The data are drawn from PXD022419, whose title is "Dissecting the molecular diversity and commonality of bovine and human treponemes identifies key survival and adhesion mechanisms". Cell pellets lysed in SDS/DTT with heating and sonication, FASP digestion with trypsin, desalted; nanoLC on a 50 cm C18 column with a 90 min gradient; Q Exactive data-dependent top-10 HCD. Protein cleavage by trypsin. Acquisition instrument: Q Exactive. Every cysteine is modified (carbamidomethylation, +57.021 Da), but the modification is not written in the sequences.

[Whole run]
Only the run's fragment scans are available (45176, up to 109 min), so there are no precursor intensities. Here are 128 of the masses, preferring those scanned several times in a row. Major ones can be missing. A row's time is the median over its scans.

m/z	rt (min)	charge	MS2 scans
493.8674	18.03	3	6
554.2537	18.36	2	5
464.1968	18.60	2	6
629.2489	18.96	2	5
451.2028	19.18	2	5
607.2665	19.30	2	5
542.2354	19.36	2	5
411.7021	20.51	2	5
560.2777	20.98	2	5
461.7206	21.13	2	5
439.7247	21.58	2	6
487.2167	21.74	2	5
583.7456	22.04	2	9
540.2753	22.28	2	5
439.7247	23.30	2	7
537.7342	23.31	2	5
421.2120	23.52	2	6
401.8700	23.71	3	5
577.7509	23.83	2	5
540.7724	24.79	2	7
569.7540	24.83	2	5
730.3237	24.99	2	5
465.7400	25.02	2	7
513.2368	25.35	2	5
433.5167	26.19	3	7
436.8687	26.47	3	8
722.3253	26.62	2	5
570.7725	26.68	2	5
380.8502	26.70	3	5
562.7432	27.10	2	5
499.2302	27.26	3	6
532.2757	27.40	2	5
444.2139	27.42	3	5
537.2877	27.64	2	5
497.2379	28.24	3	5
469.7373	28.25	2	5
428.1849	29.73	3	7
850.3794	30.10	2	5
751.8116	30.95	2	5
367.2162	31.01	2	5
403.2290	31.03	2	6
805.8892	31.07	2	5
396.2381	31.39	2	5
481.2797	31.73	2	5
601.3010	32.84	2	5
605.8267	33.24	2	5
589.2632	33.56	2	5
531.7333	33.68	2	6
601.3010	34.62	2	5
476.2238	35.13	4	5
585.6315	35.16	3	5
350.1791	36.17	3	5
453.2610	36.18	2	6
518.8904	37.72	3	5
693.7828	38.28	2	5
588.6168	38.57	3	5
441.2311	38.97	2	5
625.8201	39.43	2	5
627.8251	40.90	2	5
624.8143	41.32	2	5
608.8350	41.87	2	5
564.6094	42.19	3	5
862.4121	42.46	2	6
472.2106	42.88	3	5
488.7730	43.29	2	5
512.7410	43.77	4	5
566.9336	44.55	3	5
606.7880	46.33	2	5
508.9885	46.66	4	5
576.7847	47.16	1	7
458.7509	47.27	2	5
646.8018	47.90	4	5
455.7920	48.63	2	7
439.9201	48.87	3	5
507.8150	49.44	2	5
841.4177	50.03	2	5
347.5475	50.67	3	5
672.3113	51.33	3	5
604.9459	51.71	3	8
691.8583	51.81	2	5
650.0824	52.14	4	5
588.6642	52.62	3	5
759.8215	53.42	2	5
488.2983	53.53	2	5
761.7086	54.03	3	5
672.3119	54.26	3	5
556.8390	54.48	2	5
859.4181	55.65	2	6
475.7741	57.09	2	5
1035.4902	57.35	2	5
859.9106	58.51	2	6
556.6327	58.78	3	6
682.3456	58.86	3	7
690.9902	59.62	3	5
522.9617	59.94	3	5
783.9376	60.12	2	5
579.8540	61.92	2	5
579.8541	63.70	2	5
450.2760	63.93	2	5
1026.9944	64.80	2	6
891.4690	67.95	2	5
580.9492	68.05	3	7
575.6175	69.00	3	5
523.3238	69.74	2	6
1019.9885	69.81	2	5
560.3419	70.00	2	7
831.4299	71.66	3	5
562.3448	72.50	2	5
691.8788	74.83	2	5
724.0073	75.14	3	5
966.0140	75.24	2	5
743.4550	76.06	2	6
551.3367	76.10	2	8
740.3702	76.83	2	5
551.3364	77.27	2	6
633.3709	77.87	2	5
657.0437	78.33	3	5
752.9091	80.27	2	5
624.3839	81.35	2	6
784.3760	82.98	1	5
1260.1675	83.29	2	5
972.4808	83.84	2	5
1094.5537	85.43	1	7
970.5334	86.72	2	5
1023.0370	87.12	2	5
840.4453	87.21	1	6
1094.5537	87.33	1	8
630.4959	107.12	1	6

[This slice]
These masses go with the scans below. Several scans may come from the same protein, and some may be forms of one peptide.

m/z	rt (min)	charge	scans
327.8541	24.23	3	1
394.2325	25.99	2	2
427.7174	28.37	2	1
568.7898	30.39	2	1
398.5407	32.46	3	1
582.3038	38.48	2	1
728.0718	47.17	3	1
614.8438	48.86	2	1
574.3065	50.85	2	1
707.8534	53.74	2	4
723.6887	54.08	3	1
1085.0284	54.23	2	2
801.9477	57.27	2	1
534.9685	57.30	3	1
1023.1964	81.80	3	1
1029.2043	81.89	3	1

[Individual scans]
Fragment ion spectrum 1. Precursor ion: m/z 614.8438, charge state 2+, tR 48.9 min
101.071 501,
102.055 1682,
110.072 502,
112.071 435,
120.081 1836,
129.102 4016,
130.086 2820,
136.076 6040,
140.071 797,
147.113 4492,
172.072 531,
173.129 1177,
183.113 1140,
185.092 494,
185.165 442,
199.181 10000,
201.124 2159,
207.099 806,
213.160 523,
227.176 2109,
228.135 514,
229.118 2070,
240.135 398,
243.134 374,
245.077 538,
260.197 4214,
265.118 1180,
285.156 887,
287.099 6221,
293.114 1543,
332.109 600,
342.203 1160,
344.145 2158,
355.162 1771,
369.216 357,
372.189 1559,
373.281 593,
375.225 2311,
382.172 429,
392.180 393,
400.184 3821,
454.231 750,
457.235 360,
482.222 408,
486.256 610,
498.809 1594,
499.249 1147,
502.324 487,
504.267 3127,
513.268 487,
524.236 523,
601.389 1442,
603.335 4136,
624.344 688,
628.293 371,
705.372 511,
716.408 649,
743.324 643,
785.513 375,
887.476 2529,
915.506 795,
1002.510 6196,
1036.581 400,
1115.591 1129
Fragment assignments:
147.11 y1 +K
260.20 y2 +I
375.23 y3 +D
504.27 y4 +E
603.34 y5 +V
887.48 y8 +GNI
1002.51 y9 +D
1115.59 y10 +L
227.18 b2 +IL
342.20 b3 +D
513.27 b5 +GN
129.10 y1-H2O
130.09 y1-NH3
486.26 y4-H2O
199.18 a2
172.07 int GN
185.17 int IV-CO
201.12 int LD-CO
213.16 int IV
228.14 int NI
229.12 int LD
245.08 int ED
285.16 int GNI
287.10 int DGN
344.15 int VED
400.18 int LDGN
102.06 imm(E)
Possible identities:
1. ILDGNIVEDIK [99%]
Source protein: ABC transporter ATP-binding protein (TPE_1914, S6A0V6, Treponema pedis)

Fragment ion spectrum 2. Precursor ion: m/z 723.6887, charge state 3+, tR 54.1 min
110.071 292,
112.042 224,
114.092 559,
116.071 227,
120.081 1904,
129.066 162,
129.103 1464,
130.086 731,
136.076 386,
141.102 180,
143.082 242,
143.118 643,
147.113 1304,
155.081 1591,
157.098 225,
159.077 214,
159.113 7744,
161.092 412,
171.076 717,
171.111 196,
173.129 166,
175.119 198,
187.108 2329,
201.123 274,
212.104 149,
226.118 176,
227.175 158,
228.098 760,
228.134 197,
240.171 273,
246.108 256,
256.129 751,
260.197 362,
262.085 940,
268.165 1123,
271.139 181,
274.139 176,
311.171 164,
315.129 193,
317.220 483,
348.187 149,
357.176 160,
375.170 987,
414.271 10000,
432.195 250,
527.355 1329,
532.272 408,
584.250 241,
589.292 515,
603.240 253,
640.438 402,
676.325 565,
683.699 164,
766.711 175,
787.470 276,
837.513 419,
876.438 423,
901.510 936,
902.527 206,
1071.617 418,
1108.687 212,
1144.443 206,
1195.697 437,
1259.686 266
Fragment assignments:
147.11 y1 +K
348.19 y4 +GSG
532.27 y6 +PS
589.29 y7 +G
676.33 y8 +S
876.44 y10 +SI
157.10 b2 +GV
271.14 b3 +N
130.09 y1-NH3
187.11 y2-NH3
274.14 y3-NH3
129.10 a2
315.13 int EQG
357.18 int VEQ
120.08 imm(F)
Possible identities:
1. GVNFSVEQGEFVSISGPSGSGK [90%]
Source protein: ABC transporter ATP-binding protein (TPE_1914, S6A0V6, Treponema pedis)
Looks chimeric with: SVSTGLNM[Oxidation]LLPGIK, charge 2, m/z 723.41; its peaks: y2 260.20, y3 317.22, y4 414.27, y5 527.36, y6 640.44, y7 787.47, y8 901.51, y10 1071.62

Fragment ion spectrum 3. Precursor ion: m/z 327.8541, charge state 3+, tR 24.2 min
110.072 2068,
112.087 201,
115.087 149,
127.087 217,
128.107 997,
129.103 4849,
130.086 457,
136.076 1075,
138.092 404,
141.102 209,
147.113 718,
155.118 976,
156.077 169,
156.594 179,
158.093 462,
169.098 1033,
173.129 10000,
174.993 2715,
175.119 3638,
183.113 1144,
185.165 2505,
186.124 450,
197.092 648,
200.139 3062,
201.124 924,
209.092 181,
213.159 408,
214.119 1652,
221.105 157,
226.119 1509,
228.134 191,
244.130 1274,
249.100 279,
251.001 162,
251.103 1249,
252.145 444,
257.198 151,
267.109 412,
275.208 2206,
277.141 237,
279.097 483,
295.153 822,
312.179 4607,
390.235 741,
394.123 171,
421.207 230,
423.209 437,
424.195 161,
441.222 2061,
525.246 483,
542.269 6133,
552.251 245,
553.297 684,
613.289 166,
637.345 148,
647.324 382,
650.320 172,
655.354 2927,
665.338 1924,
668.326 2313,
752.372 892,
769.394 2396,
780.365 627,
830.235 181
Fragment assignments:
175.12 y1 +R
312.18 y2 +H
156.59 y2++
441.22 y3 +E
542.27 y4 +T
655.35 y5 +L
769.39 y6 +N
213.16 b2 +IV
158.09 y1-NH3
295.15 y2-NH3
423.21 y3-H2O
424.20 y3-NH3
525.25 y4-NH3
637.35 y5-H2O
752.37 y6-NH3
185.17 a2
110.07 imm(H)
112.09 imm(R-NH3)
Possible identities:
1. IVNLTEHR [99%]
Source protein: ABC transporter ATP-binding protein (TPE_1914, S6A0V6, Treponema pedis)

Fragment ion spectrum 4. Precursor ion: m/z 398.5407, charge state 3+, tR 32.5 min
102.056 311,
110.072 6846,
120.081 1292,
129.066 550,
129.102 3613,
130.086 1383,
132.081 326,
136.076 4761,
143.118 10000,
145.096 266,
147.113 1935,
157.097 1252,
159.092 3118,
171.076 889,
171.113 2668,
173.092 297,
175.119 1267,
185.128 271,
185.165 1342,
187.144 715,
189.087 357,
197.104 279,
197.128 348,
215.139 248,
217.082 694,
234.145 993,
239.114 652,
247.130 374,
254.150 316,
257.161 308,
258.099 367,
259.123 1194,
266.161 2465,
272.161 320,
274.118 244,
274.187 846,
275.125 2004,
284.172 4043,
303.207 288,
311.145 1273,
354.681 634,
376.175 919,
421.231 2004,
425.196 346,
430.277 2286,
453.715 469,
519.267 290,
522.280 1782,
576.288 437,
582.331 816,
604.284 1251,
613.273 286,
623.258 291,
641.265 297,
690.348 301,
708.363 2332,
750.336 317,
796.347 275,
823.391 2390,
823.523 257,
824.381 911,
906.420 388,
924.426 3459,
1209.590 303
Fragment assignments:
147.11 y1 +K
284.17 y2 +H
421.23 y3 +H
522.28 y4 +T
708.36 y5 +W
354.68 y5++
823.39 y6 +D
924.43 y7 +T
519.27 y8++ +L
157.10 b2 +VG
130.09 y1-NH3
266.16 y2-H2O
690.35 y5-H2O
906.42 y7-H2O
453.72 y7-H2O++
129.10 a2
143.12 int GL-CO
171.11 int GL
187.14 int LT-CO
189.09 int TD-CO
197.13 int LT-H2O
215.14 int LT
217.08 int TD
239.11 int TH
247.13 int HH-CO
254.15 int GLT-H2O
272.16 int GLT
275.13 int HH
376.18 int THH
425.20 int WTH
110.07 imm(H)
159.09 imm(W)
Possible identities:
1. VGLTDWTHHK [90%]
2. VGLSEWTHHK [5%]
More than one sequence is compatible with the scan.
Source protein: ABC transporter ATP-binding protein (TPE_1914, S6A0V6, Treponema pedis)

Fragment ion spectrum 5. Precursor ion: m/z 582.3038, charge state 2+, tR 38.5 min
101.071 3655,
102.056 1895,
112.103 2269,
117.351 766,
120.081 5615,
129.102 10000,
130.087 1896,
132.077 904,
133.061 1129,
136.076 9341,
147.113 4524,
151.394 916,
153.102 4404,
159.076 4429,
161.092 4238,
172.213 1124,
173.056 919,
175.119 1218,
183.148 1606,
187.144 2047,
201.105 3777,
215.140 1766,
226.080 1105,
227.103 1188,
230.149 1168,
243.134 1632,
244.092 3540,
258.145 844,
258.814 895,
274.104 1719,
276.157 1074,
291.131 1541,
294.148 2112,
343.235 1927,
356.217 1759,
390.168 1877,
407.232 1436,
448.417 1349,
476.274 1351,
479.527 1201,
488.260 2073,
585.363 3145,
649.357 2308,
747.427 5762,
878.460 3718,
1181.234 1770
Fragment assignments:
147.11 y1 +K
294.15 y2 +M[Oxidation]
407.23 y3 +L
649.36 y5 +LE
159.08 b2 +TG
274.10 b3 +D
129.10 y1-H2O
130.09 y1-NH3
230.15 y2-CH4SO
343.24 y3-CH4SO
585.36 y5-CH4SO
101.07 imm(Q)
102.06 imm(E)
Possible identities:
1. TGDQILELM[Oxidation]K [99%]
Source protein: ABC transporter ATP-binding protein (TPE_1914, S6A0V6, Treponema pedis)

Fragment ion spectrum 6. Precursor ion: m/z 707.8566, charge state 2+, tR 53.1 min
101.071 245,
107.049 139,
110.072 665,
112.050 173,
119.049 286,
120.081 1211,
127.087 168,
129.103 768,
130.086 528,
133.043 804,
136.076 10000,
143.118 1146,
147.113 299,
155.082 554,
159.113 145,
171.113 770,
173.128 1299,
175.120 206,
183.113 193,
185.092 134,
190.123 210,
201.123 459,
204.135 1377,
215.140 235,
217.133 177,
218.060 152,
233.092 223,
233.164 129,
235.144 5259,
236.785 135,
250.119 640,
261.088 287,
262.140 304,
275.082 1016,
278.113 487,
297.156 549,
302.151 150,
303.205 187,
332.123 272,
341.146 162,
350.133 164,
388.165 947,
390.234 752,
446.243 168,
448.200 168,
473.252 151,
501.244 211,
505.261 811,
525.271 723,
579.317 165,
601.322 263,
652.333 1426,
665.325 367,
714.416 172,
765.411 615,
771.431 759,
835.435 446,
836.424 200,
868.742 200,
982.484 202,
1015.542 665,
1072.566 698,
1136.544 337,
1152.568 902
Fragment assignments:
147.11 y1 +K
204.14 y2 +G
303.21 y3 +V
390.23 y4 +S
505.26 y5 +D
652.33 y6 +F
765.41 y7 +I
1152.57 y11
129.10 y1-H2O
130.09 y1-NH3
302.15 b3-H2O
235.14 a2
218.06 int GC
275.08 int GGC
332.12 int FDS-H2O
350.13 int FDS
388.17 int GGCL
120.08 imm(F)
133.04 imm(C(cam))
136.08 imm(Y)
Possible identities:
1. YVGGCLIFDSVGK [99%]
Source protein: Leucine carboxyl methyltransferase (TPHV1_90042, A0A0B7GY22, Treponema phagedenis)

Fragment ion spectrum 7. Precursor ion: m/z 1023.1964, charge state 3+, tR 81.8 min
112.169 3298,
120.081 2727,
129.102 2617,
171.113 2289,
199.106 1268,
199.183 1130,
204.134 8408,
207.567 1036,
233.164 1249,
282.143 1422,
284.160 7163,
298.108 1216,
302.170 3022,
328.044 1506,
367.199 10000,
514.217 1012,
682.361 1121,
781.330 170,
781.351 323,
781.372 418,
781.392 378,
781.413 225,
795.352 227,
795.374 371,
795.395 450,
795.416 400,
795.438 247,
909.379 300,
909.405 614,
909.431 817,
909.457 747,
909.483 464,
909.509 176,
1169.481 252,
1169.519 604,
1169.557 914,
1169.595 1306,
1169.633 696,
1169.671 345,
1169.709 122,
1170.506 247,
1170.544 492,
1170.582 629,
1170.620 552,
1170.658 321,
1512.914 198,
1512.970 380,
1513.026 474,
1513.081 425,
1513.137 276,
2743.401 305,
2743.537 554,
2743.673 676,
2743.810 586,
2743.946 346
Fragment assignments:
204.13 y2 +GK
367.20 y3 +Y
284.16 y5++ +SI
795.40 y7 +NN
909.43 y8 +N
1169.60 y10 +FI
302.17 b3 +STI
129.10 y1-H2O
171.11 int IG
199.11 int TP
514.22 int PTEGE
120.08 imm(F)
Possible identities:
1. STILNMIGLIDTPTEGELFINNNSIYGK [90%]
Source protein: ABC transporter ATP-binding protein (TPE_1914, S6A0V6, Treponema pedis)

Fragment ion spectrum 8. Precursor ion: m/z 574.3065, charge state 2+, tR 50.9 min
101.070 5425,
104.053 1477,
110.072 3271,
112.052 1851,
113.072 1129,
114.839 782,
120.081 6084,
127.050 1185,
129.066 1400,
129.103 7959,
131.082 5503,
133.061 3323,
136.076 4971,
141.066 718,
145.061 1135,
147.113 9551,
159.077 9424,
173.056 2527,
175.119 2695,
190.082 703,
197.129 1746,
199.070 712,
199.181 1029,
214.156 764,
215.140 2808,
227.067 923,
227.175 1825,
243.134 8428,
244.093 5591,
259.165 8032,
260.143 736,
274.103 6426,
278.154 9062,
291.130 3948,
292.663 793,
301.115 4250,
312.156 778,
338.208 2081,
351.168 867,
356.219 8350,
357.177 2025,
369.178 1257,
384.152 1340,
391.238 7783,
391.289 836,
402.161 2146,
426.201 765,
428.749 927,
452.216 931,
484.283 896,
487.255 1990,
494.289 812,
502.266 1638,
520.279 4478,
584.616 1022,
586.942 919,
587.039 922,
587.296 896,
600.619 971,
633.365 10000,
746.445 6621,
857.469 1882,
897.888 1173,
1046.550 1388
Compared with scan 5, this peptide measures about 15.99 Da lighter. Shared peaks include that scan's b2, b3 and y1. Moved by the same mass: that scan's y2 to 278.15, y3 to 391.24, y5 to 633.37.
Fragment assignments:
147.11 y1 +K
278.15 y2 +M
391.24 y3 +L
520.28 y4 +E
633.37 y5 +L
746.45 y6 +I
1046.55 y9 +GDQ
159.08 b2 +TG
274.10 b3 +D
402.16 b4 +Q
129.10 y1-H2O
260.14 y2-H2O
502.27 y4-H2O
857.47 y7-NH3
428.75 y7-H2O++
141.07 b2-H2O
384.15 b4-H2O
131.08 a2
145.06 int GD-CO
173.06 int GD
199.18 int IL-CO
215.14 int LE-CO
227.18 int IL
243.13 int LE
244.09 int DQ
301.12 int GDQ
338.21 int ILE-H2O
356.22 int ILE
357.18 int DQI
487.26 int LELM
101.07 imm(Q)
104.05 imm(M)
Possible identities:
1. TGDQILELMK [99%]
Source protein: ABC transporter ATP-binding protein (TPE_1914, S6A0V6, Treponema pedis)

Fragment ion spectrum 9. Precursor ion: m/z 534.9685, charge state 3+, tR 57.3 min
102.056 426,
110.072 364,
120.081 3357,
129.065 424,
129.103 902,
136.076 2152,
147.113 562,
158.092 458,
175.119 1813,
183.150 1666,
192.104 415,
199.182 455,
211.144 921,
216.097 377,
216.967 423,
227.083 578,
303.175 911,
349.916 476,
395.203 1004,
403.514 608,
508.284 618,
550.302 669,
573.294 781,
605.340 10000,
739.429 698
Fragment assignments:
175.12 y1 +R
395.20 y3 +YG
508.28 y4 +L
605.34 y5 +P
303.18 y5++
216.10 b2 +NT
158.09 y1-NH3
183.15 int PL-CO
211.14 int PL
102.06 imm(E)
136.08 imm(Y)
Possible identities:
1. NTVQETLLVPLYGR [90%]
Source protein: Leucine carboxyl methyltransferase (TPHV1_90042, A0A0B7GY22, Treponema phagedenis)

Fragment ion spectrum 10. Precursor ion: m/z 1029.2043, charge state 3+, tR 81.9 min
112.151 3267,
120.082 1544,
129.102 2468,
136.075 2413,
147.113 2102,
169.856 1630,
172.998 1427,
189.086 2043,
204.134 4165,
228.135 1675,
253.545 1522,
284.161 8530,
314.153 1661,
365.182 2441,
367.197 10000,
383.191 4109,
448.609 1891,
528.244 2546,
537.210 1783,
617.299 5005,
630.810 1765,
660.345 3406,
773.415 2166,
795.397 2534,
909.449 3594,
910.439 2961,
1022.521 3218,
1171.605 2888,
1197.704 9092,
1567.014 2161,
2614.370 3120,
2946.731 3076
Fragment assignments:
147.11 y1 +K
204.13 y2 +G
367.20 y3 +Y
284.16 y5++ +SI
795.40 y7 +NN
909.45 y8 +N
1022.52 y9 +I
189.09 b2 +ST
129.10 y1-H2O
120.08 imm(F)
136.08 imm(Y)
Possible identities:
1. STILNM[Oxidation]IGLIDTPTEGELFINNNSIYGK via the M+2 peak [60%]
2. STILNMIGLIDTP[Oxidation]TEGELFINNNSIYGK via the M+2 peak [25%]
3. something unlisted [15%]
The site of the modification is ambiguous.
Source protein: ABC transporter ATP-binding protein (TPE_1914, S6A0V6, Treponema pedis)

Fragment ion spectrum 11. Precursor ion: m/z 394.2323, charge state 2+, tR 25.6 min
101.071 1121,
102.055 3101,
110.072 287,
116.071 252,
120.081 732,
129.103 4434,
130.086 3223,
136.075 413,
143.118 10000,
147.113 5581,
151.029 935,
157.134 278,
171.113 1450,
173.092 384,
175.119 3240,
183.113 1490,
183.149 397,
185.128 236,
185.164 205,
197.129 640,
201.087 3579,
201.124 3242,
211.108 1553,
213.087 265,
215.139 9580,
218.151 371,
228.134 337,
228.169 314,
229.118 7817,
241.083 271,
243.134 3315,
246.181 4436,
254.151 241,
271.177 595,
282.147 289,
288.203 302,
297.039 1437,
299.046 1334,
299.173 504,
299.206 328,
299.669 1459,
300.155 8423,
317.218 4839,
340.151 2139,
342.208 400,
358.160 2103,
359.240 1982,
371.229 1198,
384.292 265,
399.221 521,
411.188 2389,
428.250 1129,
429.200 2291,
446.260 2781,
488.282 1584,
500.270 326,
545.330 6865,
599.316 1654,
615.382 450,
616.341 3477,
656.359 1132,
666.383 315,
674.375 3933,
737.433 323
Fragment assignments:
147.11 y1 +K
246.18 y2 +V
317.22 y3 +A
446.26 y4 +E
545.33 y5 +V
674.38 y6 +E
243.13 b2 +LE
342.21 b3 +V
129.10 y1-H2O
130.09 y1-NH3
228.17 y2-H2O
299.21 y3-H2O
428.25 y4-H2O
656.36 y6-H2O
215.14 a2
282.15 int VEA-H2O
300.16 int VEA
340.15 int EVE-H2O
358.16 int EVE
399.22 int VEAV
429.20 int EVEA
102.06 imm(E)
Possible identities:
1. LEVEAVK [95%]
Source protein: ABC transporter ATP-binding protein (TPE_1914, S6A0V6, Treponema pedis)

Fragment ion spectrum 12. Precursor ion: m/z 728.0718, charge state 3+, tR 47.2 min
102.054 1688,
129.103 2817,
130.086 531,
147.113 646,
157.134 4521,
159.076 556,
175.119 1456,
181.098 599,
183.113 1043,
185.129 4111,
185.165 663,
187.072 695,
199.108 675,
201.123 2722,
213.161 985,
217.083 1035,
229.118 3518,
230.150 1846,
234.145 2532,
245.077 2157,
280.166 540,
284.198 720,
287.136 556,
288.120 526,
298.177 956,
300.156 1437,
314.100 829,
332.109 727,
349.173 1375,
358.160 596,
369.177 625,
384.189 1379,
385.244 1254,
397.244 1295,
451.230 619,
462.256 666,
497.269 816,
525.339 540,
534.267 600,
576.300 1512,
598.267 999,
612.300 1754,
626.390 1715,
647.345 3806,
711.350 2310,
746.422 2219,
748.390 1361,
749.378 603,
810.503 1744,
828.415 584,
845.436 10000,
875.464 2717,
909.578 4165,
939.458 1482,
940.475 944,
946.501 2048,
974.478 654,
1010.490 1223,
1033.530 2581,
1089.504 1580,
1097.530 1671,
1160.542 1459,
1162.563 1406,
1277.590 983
Fragment assignments:
147.11 y1 +K
234.15 y2 +S
349.17 y3 +D
462.26 y4 +L
576.30 y5 +N
647.35 y6 +A
748.39 y7 +T
845.44 y8 +P
974.48 y9 +E
1089.50 y10 +D
1160.54 y11 +A
185.13 b2 +AL
284.20 b3 +V
385.24 b4 +T
810.50 b8
909.58 b9 +V
129.10 y1-H2O
130.09 y1-NH3
828.42 y8-NH3
397.24 b8-NH3++
157.13 a2
159.08 int AD-CO
181.10 int PT-H2O
183.11 int VT-H2O
185.17 int LV-CO
187.07 int AD
199.11 int PT
201.12 int VT
213.16 int LV
217.08 int DE-CO
230.15 int TK
245.08 int DE
280.17 int PSI-H2O
287.14 int TAN
298.18 int PSI
300.16 int LAD
384.19 int PTAN
497.27 int PTANL
612.30 int PTANLD
102.05 imm(E)
Possible identities:
1. ALVTKPSIVLADEPTANLDSK [99%]
Source protein: ABC transporter ATP-binding protein (TPE_1914, S6A0V6, Treponema pedis)
Looks chimeric with: LDESAEVIM[Oxidation]FER, charge 2, m/z 727.85; its peaks: y1 175.12, b2 229.12, b3 358.16, y3 451.23, y4 598.27, y5 711.35, y7 939.46, y9 1097.53

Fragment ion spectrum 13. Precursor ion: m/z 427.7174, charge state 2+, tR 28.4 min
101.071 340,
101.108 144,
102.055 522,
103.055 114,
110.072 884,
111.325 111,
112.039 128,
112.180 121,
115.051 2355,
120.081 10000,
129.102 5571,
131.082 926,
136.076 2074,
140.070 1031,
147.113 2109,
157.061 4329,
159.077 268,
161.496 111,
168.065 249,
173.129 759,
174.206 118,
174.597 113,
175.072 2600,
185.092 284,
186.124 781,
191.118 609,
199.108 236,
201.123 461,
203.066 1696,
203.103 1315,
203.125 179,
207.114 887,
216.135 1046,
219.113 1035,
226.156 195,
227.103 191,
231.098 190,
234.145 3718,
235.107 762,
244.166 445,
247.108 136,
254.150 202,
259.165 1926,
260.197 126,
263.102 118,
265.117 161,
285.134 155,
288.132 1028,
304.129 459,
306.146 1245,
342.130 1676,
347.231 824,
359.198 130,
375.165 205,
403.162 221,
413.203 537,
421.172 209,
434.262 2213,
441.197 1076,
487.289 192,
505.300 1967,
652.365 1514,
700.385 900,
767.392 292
Fragment assignments:
147.11 y1 +K
234.15 y2 +S
347.23 y3 +L
434.26 y4 +S
505.30 y5 +A
652.37 y6 +F
767.39 y7 +D
203.07 b2 +SD
421.17 b4 +FA
129.10 y1-H2O
216.14 y2-H2O
487.29 y5-H2O
403.16 b4-H2O
175.07 a2
131.08 int AS-CO
159.08 int AS
173.13 int SL-CO
191.12 int FA-CO
201.12 int SL
219.11 int FA
235.11 int DF-CO
263.10 int DF
288.13 int FAS-H2O
306.15 int FAS
101.11 imm(K)
120.08 imm(F)
Possible identities:
1. SDFASLSK [99%]
Source protein: ABC transporter ATP-binding protein (TPE_1914, S6A0V6, Treponema pedis)

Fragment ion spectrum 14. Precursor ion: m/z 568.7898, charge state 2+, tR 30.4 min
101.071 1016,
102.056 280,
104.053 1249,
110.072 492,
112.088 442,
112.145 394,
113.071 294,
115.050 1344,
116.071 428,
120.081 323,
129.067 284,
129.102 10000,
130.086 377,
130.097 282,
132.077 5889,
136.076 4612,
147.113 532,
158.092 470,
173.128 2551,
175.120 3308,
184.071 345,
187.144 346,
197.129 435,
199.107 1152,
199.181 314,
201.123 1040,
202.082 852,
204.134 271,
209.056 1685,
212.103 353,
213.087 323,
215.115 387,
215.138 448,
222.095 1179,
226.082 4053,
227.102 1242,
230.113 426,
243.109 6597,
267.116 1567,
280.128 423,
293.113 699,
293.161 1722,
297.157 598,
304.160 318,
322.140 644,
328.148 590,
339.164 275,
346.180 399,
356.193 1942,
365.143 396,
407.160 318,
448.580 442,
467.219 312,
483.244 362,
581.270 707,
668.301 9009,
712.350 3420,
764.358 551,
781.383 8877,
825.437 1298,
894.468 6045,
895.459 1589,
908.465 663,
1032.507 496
Fragment assignments:
175.12 y1 +R
304.16 y2 +E
581.27 y4 +NY
668.30 y5 +S
781.38 y6 +I
894.47 y7 +L
243.11 b2 +NQ
356.19 b3 +L
158.09 y1-NH3
764.36 y6-NH3
226.08 b2-NH3
339.16 b3-NH3
215.12 a2
173.13 int IS-CO
184.07 int SN-H2O
201.12 int IS
202.08 int SN
293.11 int YE
365.14 int SNY
101.07 imm(Q)
102.06 imm(E)
112.09 imm(R-NH3)
136.08 imm(Y)
Possible identities:
1. NQLISNYER [99%]
Source protein: Leucine carboxyl methyltransferase (TPHV1_90042, A0A0B7GY22, Treponema phagedenis)

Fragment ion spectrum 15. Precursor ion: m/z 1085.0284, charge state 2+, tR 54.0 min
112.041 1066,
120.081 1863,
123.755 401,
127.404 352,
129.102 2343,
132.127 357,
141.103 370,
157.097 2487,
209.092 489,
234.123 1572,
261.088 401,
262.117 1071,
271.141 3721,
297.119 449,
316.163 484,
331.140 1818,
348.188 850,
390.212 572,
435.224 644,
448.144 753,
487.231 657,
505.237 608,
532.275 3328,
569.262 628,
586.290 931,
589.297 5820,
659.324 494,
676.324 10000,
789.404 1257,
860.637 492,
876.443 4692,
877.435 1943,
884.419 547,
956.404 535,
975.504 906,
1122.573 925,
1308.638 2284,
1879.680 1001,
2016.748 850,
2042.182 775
Same neutral mass as scan 2, at another charge and at about the same time. Recurring here: scan 2's b2, b3, y4, y6, y7, y8 and y10.
Fragment assignments:
348.19 y4
435.22 y5 +S
532.28 y6 +P
589.30 y7 +G
676.32 y8 +S
789.40 y9 +I
876.44 y10 +S
975.50 y11 +V
1122.57 y12 +F
1308.64 y14 +GE
157.10 b2 +GV
271.14 b3 +N
505.24 b5 +FS
487.23 b5-H2O
586.29 b6-H2O
129.10 a2
234.12 int NF-CO
262.12 int NF
120.08 imm(F)
Possible identities:
1. GVNFSVEQGEFVSISGPSGSGK [99%]
Source protein: ABC transporter ATP-binding protein (TPE_1914, S6A0V6, Treponema pedis)

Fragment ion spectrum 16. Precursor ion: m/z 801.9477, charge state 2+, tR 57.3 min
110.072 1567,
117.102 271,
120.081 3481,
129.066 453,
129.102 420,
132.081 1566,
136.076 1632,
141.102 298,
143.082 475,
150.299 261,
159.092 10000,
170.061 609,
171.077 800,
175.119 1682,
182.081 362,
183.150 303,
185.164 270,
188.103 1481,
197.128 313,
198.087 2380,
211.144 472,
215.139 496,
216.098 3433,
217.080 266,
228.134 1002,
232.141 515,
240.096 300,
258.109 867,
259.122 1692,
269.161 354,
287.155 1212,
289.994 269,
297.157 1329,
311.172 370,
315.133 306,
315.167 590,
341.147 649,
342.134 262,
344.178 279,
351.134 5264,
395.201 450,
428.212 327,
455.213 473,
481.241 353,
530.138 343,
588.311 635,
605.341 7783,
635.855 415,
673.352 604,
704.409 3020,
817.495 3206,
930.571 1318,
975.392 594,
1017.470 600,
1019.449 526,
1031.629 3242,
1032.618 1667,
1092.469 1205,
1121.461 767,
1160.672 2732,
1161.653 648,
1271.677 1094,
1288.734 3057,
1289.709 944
Same neutral mass as scan 9, in a different charge state and at about the same time. Recurring here: that scan's b2, y1, y3 and y5.
Fragment assignments:
175.12 y1 +R
232.14 y2 +G
395.20 y3 +Y
605.34 y5 +PL
704.41 y6 +V
817.50 y7 +L
930.57 y8 +L
1031.63 y9 +T
1160.67 y10 +E
1288.73 y11 +Q
216.10 b2 +NT
315.17 b3 +V
588.31 y5-NH3
198.09 b2-H2O
297.16 b3-H2O
188.10 a2
183.15 int PL-CO
197.13 int VP
211.14 int PL
215.14 int TL
228.13 int VQ
240.10 int QE-H2O
258.11 int QE
136.08 imm(Y)
Possible identities:
1. NTVQETLLVPLYGR [99%]
Source protein: Leucine carboxyl methyltransferase (TPHV1_90042, A0A0B7GY22, Treponema phagedenis)

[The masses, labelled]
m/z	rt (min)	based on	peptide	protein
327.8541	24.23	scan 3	IVNLTEHR	ABC transporter ATP-binding protein (S6A0V6)
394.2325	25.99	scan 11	LEVEAVK	ABC transporter ATP-binding protein (S6A0V6)
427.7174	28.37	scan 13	SDFASLSK	ABC transporter ATP-binding protein (S6A0V6)
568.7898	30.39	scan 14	NQLISNYER	Leucine carboxyl methyltransferase (A0A0B7GY22)
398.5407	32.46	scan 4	VGLTDWTHHK	ABC transporter ATP-binding protein (S6A0V6)
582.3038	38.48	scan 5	TGDQILELM[Oxidation]K	ABC transporter ATP-binding protein (S6A0V6)
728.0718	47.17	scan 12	ALVTKPSIVLADEPTANLDSK	ABC transporter ATP-binding protein (S6A0V6)
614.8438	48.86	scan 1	ILDGNIVEDIK	ABC transporter ATP-binding protein (S6A0V6)
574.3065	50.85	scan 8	TGDQILELMK	ABC transporter ATP-binding protein (S6A0V6)
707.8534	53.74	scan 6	YVGGCLIFDSVGK	Leucine carboxyl methyltransferase (A0A0B7GY22)
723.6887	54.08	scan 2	GVNFSVEQGEFVSISGPSGSGK	ABC transporter ATP-binding protein (S6A0V6)
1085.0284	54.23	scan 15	GVNFSVEQGEFVSISGPSGSGK	ABC transporter ATP-binding protein (S6A0V6)
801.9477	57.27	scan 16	NTVQETLLVPLYGR	Leucine carboxyl methyltransferase (A0A0B7GY22)
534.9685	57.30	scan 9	NTVQETLLVPLYGR	Leucine carboxyl methyltransferase (A0A0B7GY22)
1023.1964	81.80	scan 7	STILNMIGLIDTPTEGELFINNNSIYGK	ABC transporter ATP-binding protein (S6A0V6)
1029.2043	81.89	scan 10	STILNM[Oxidation]IGLIDTPTEGELFINNNSIYGK via the M+2 peak (site uncertain)	ABC transporter ATP-binding protein (S6A0V6)

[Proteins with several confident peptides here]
- Scans 1, 2, 3, 4, 5, 7, 8, 10, 11, 12, 13 and 15: 9 peptides of ABC transporter ATP-binding protein (TPE_1914, S6A0V6, Treponema pedis). These scans cover residues 18-82, 152-161, 178-208, 227-234 and 237-247 of its 250 residues.
- Scans 6, 9, 14 and 16: 3 peptides of Leucine carboxyl methyltransferase (TPHV1_90042, A0A0B7GY22, Treponema phagedenis). These scans cover residues 9-22, 125-133 and 183-195 of its 277 residues.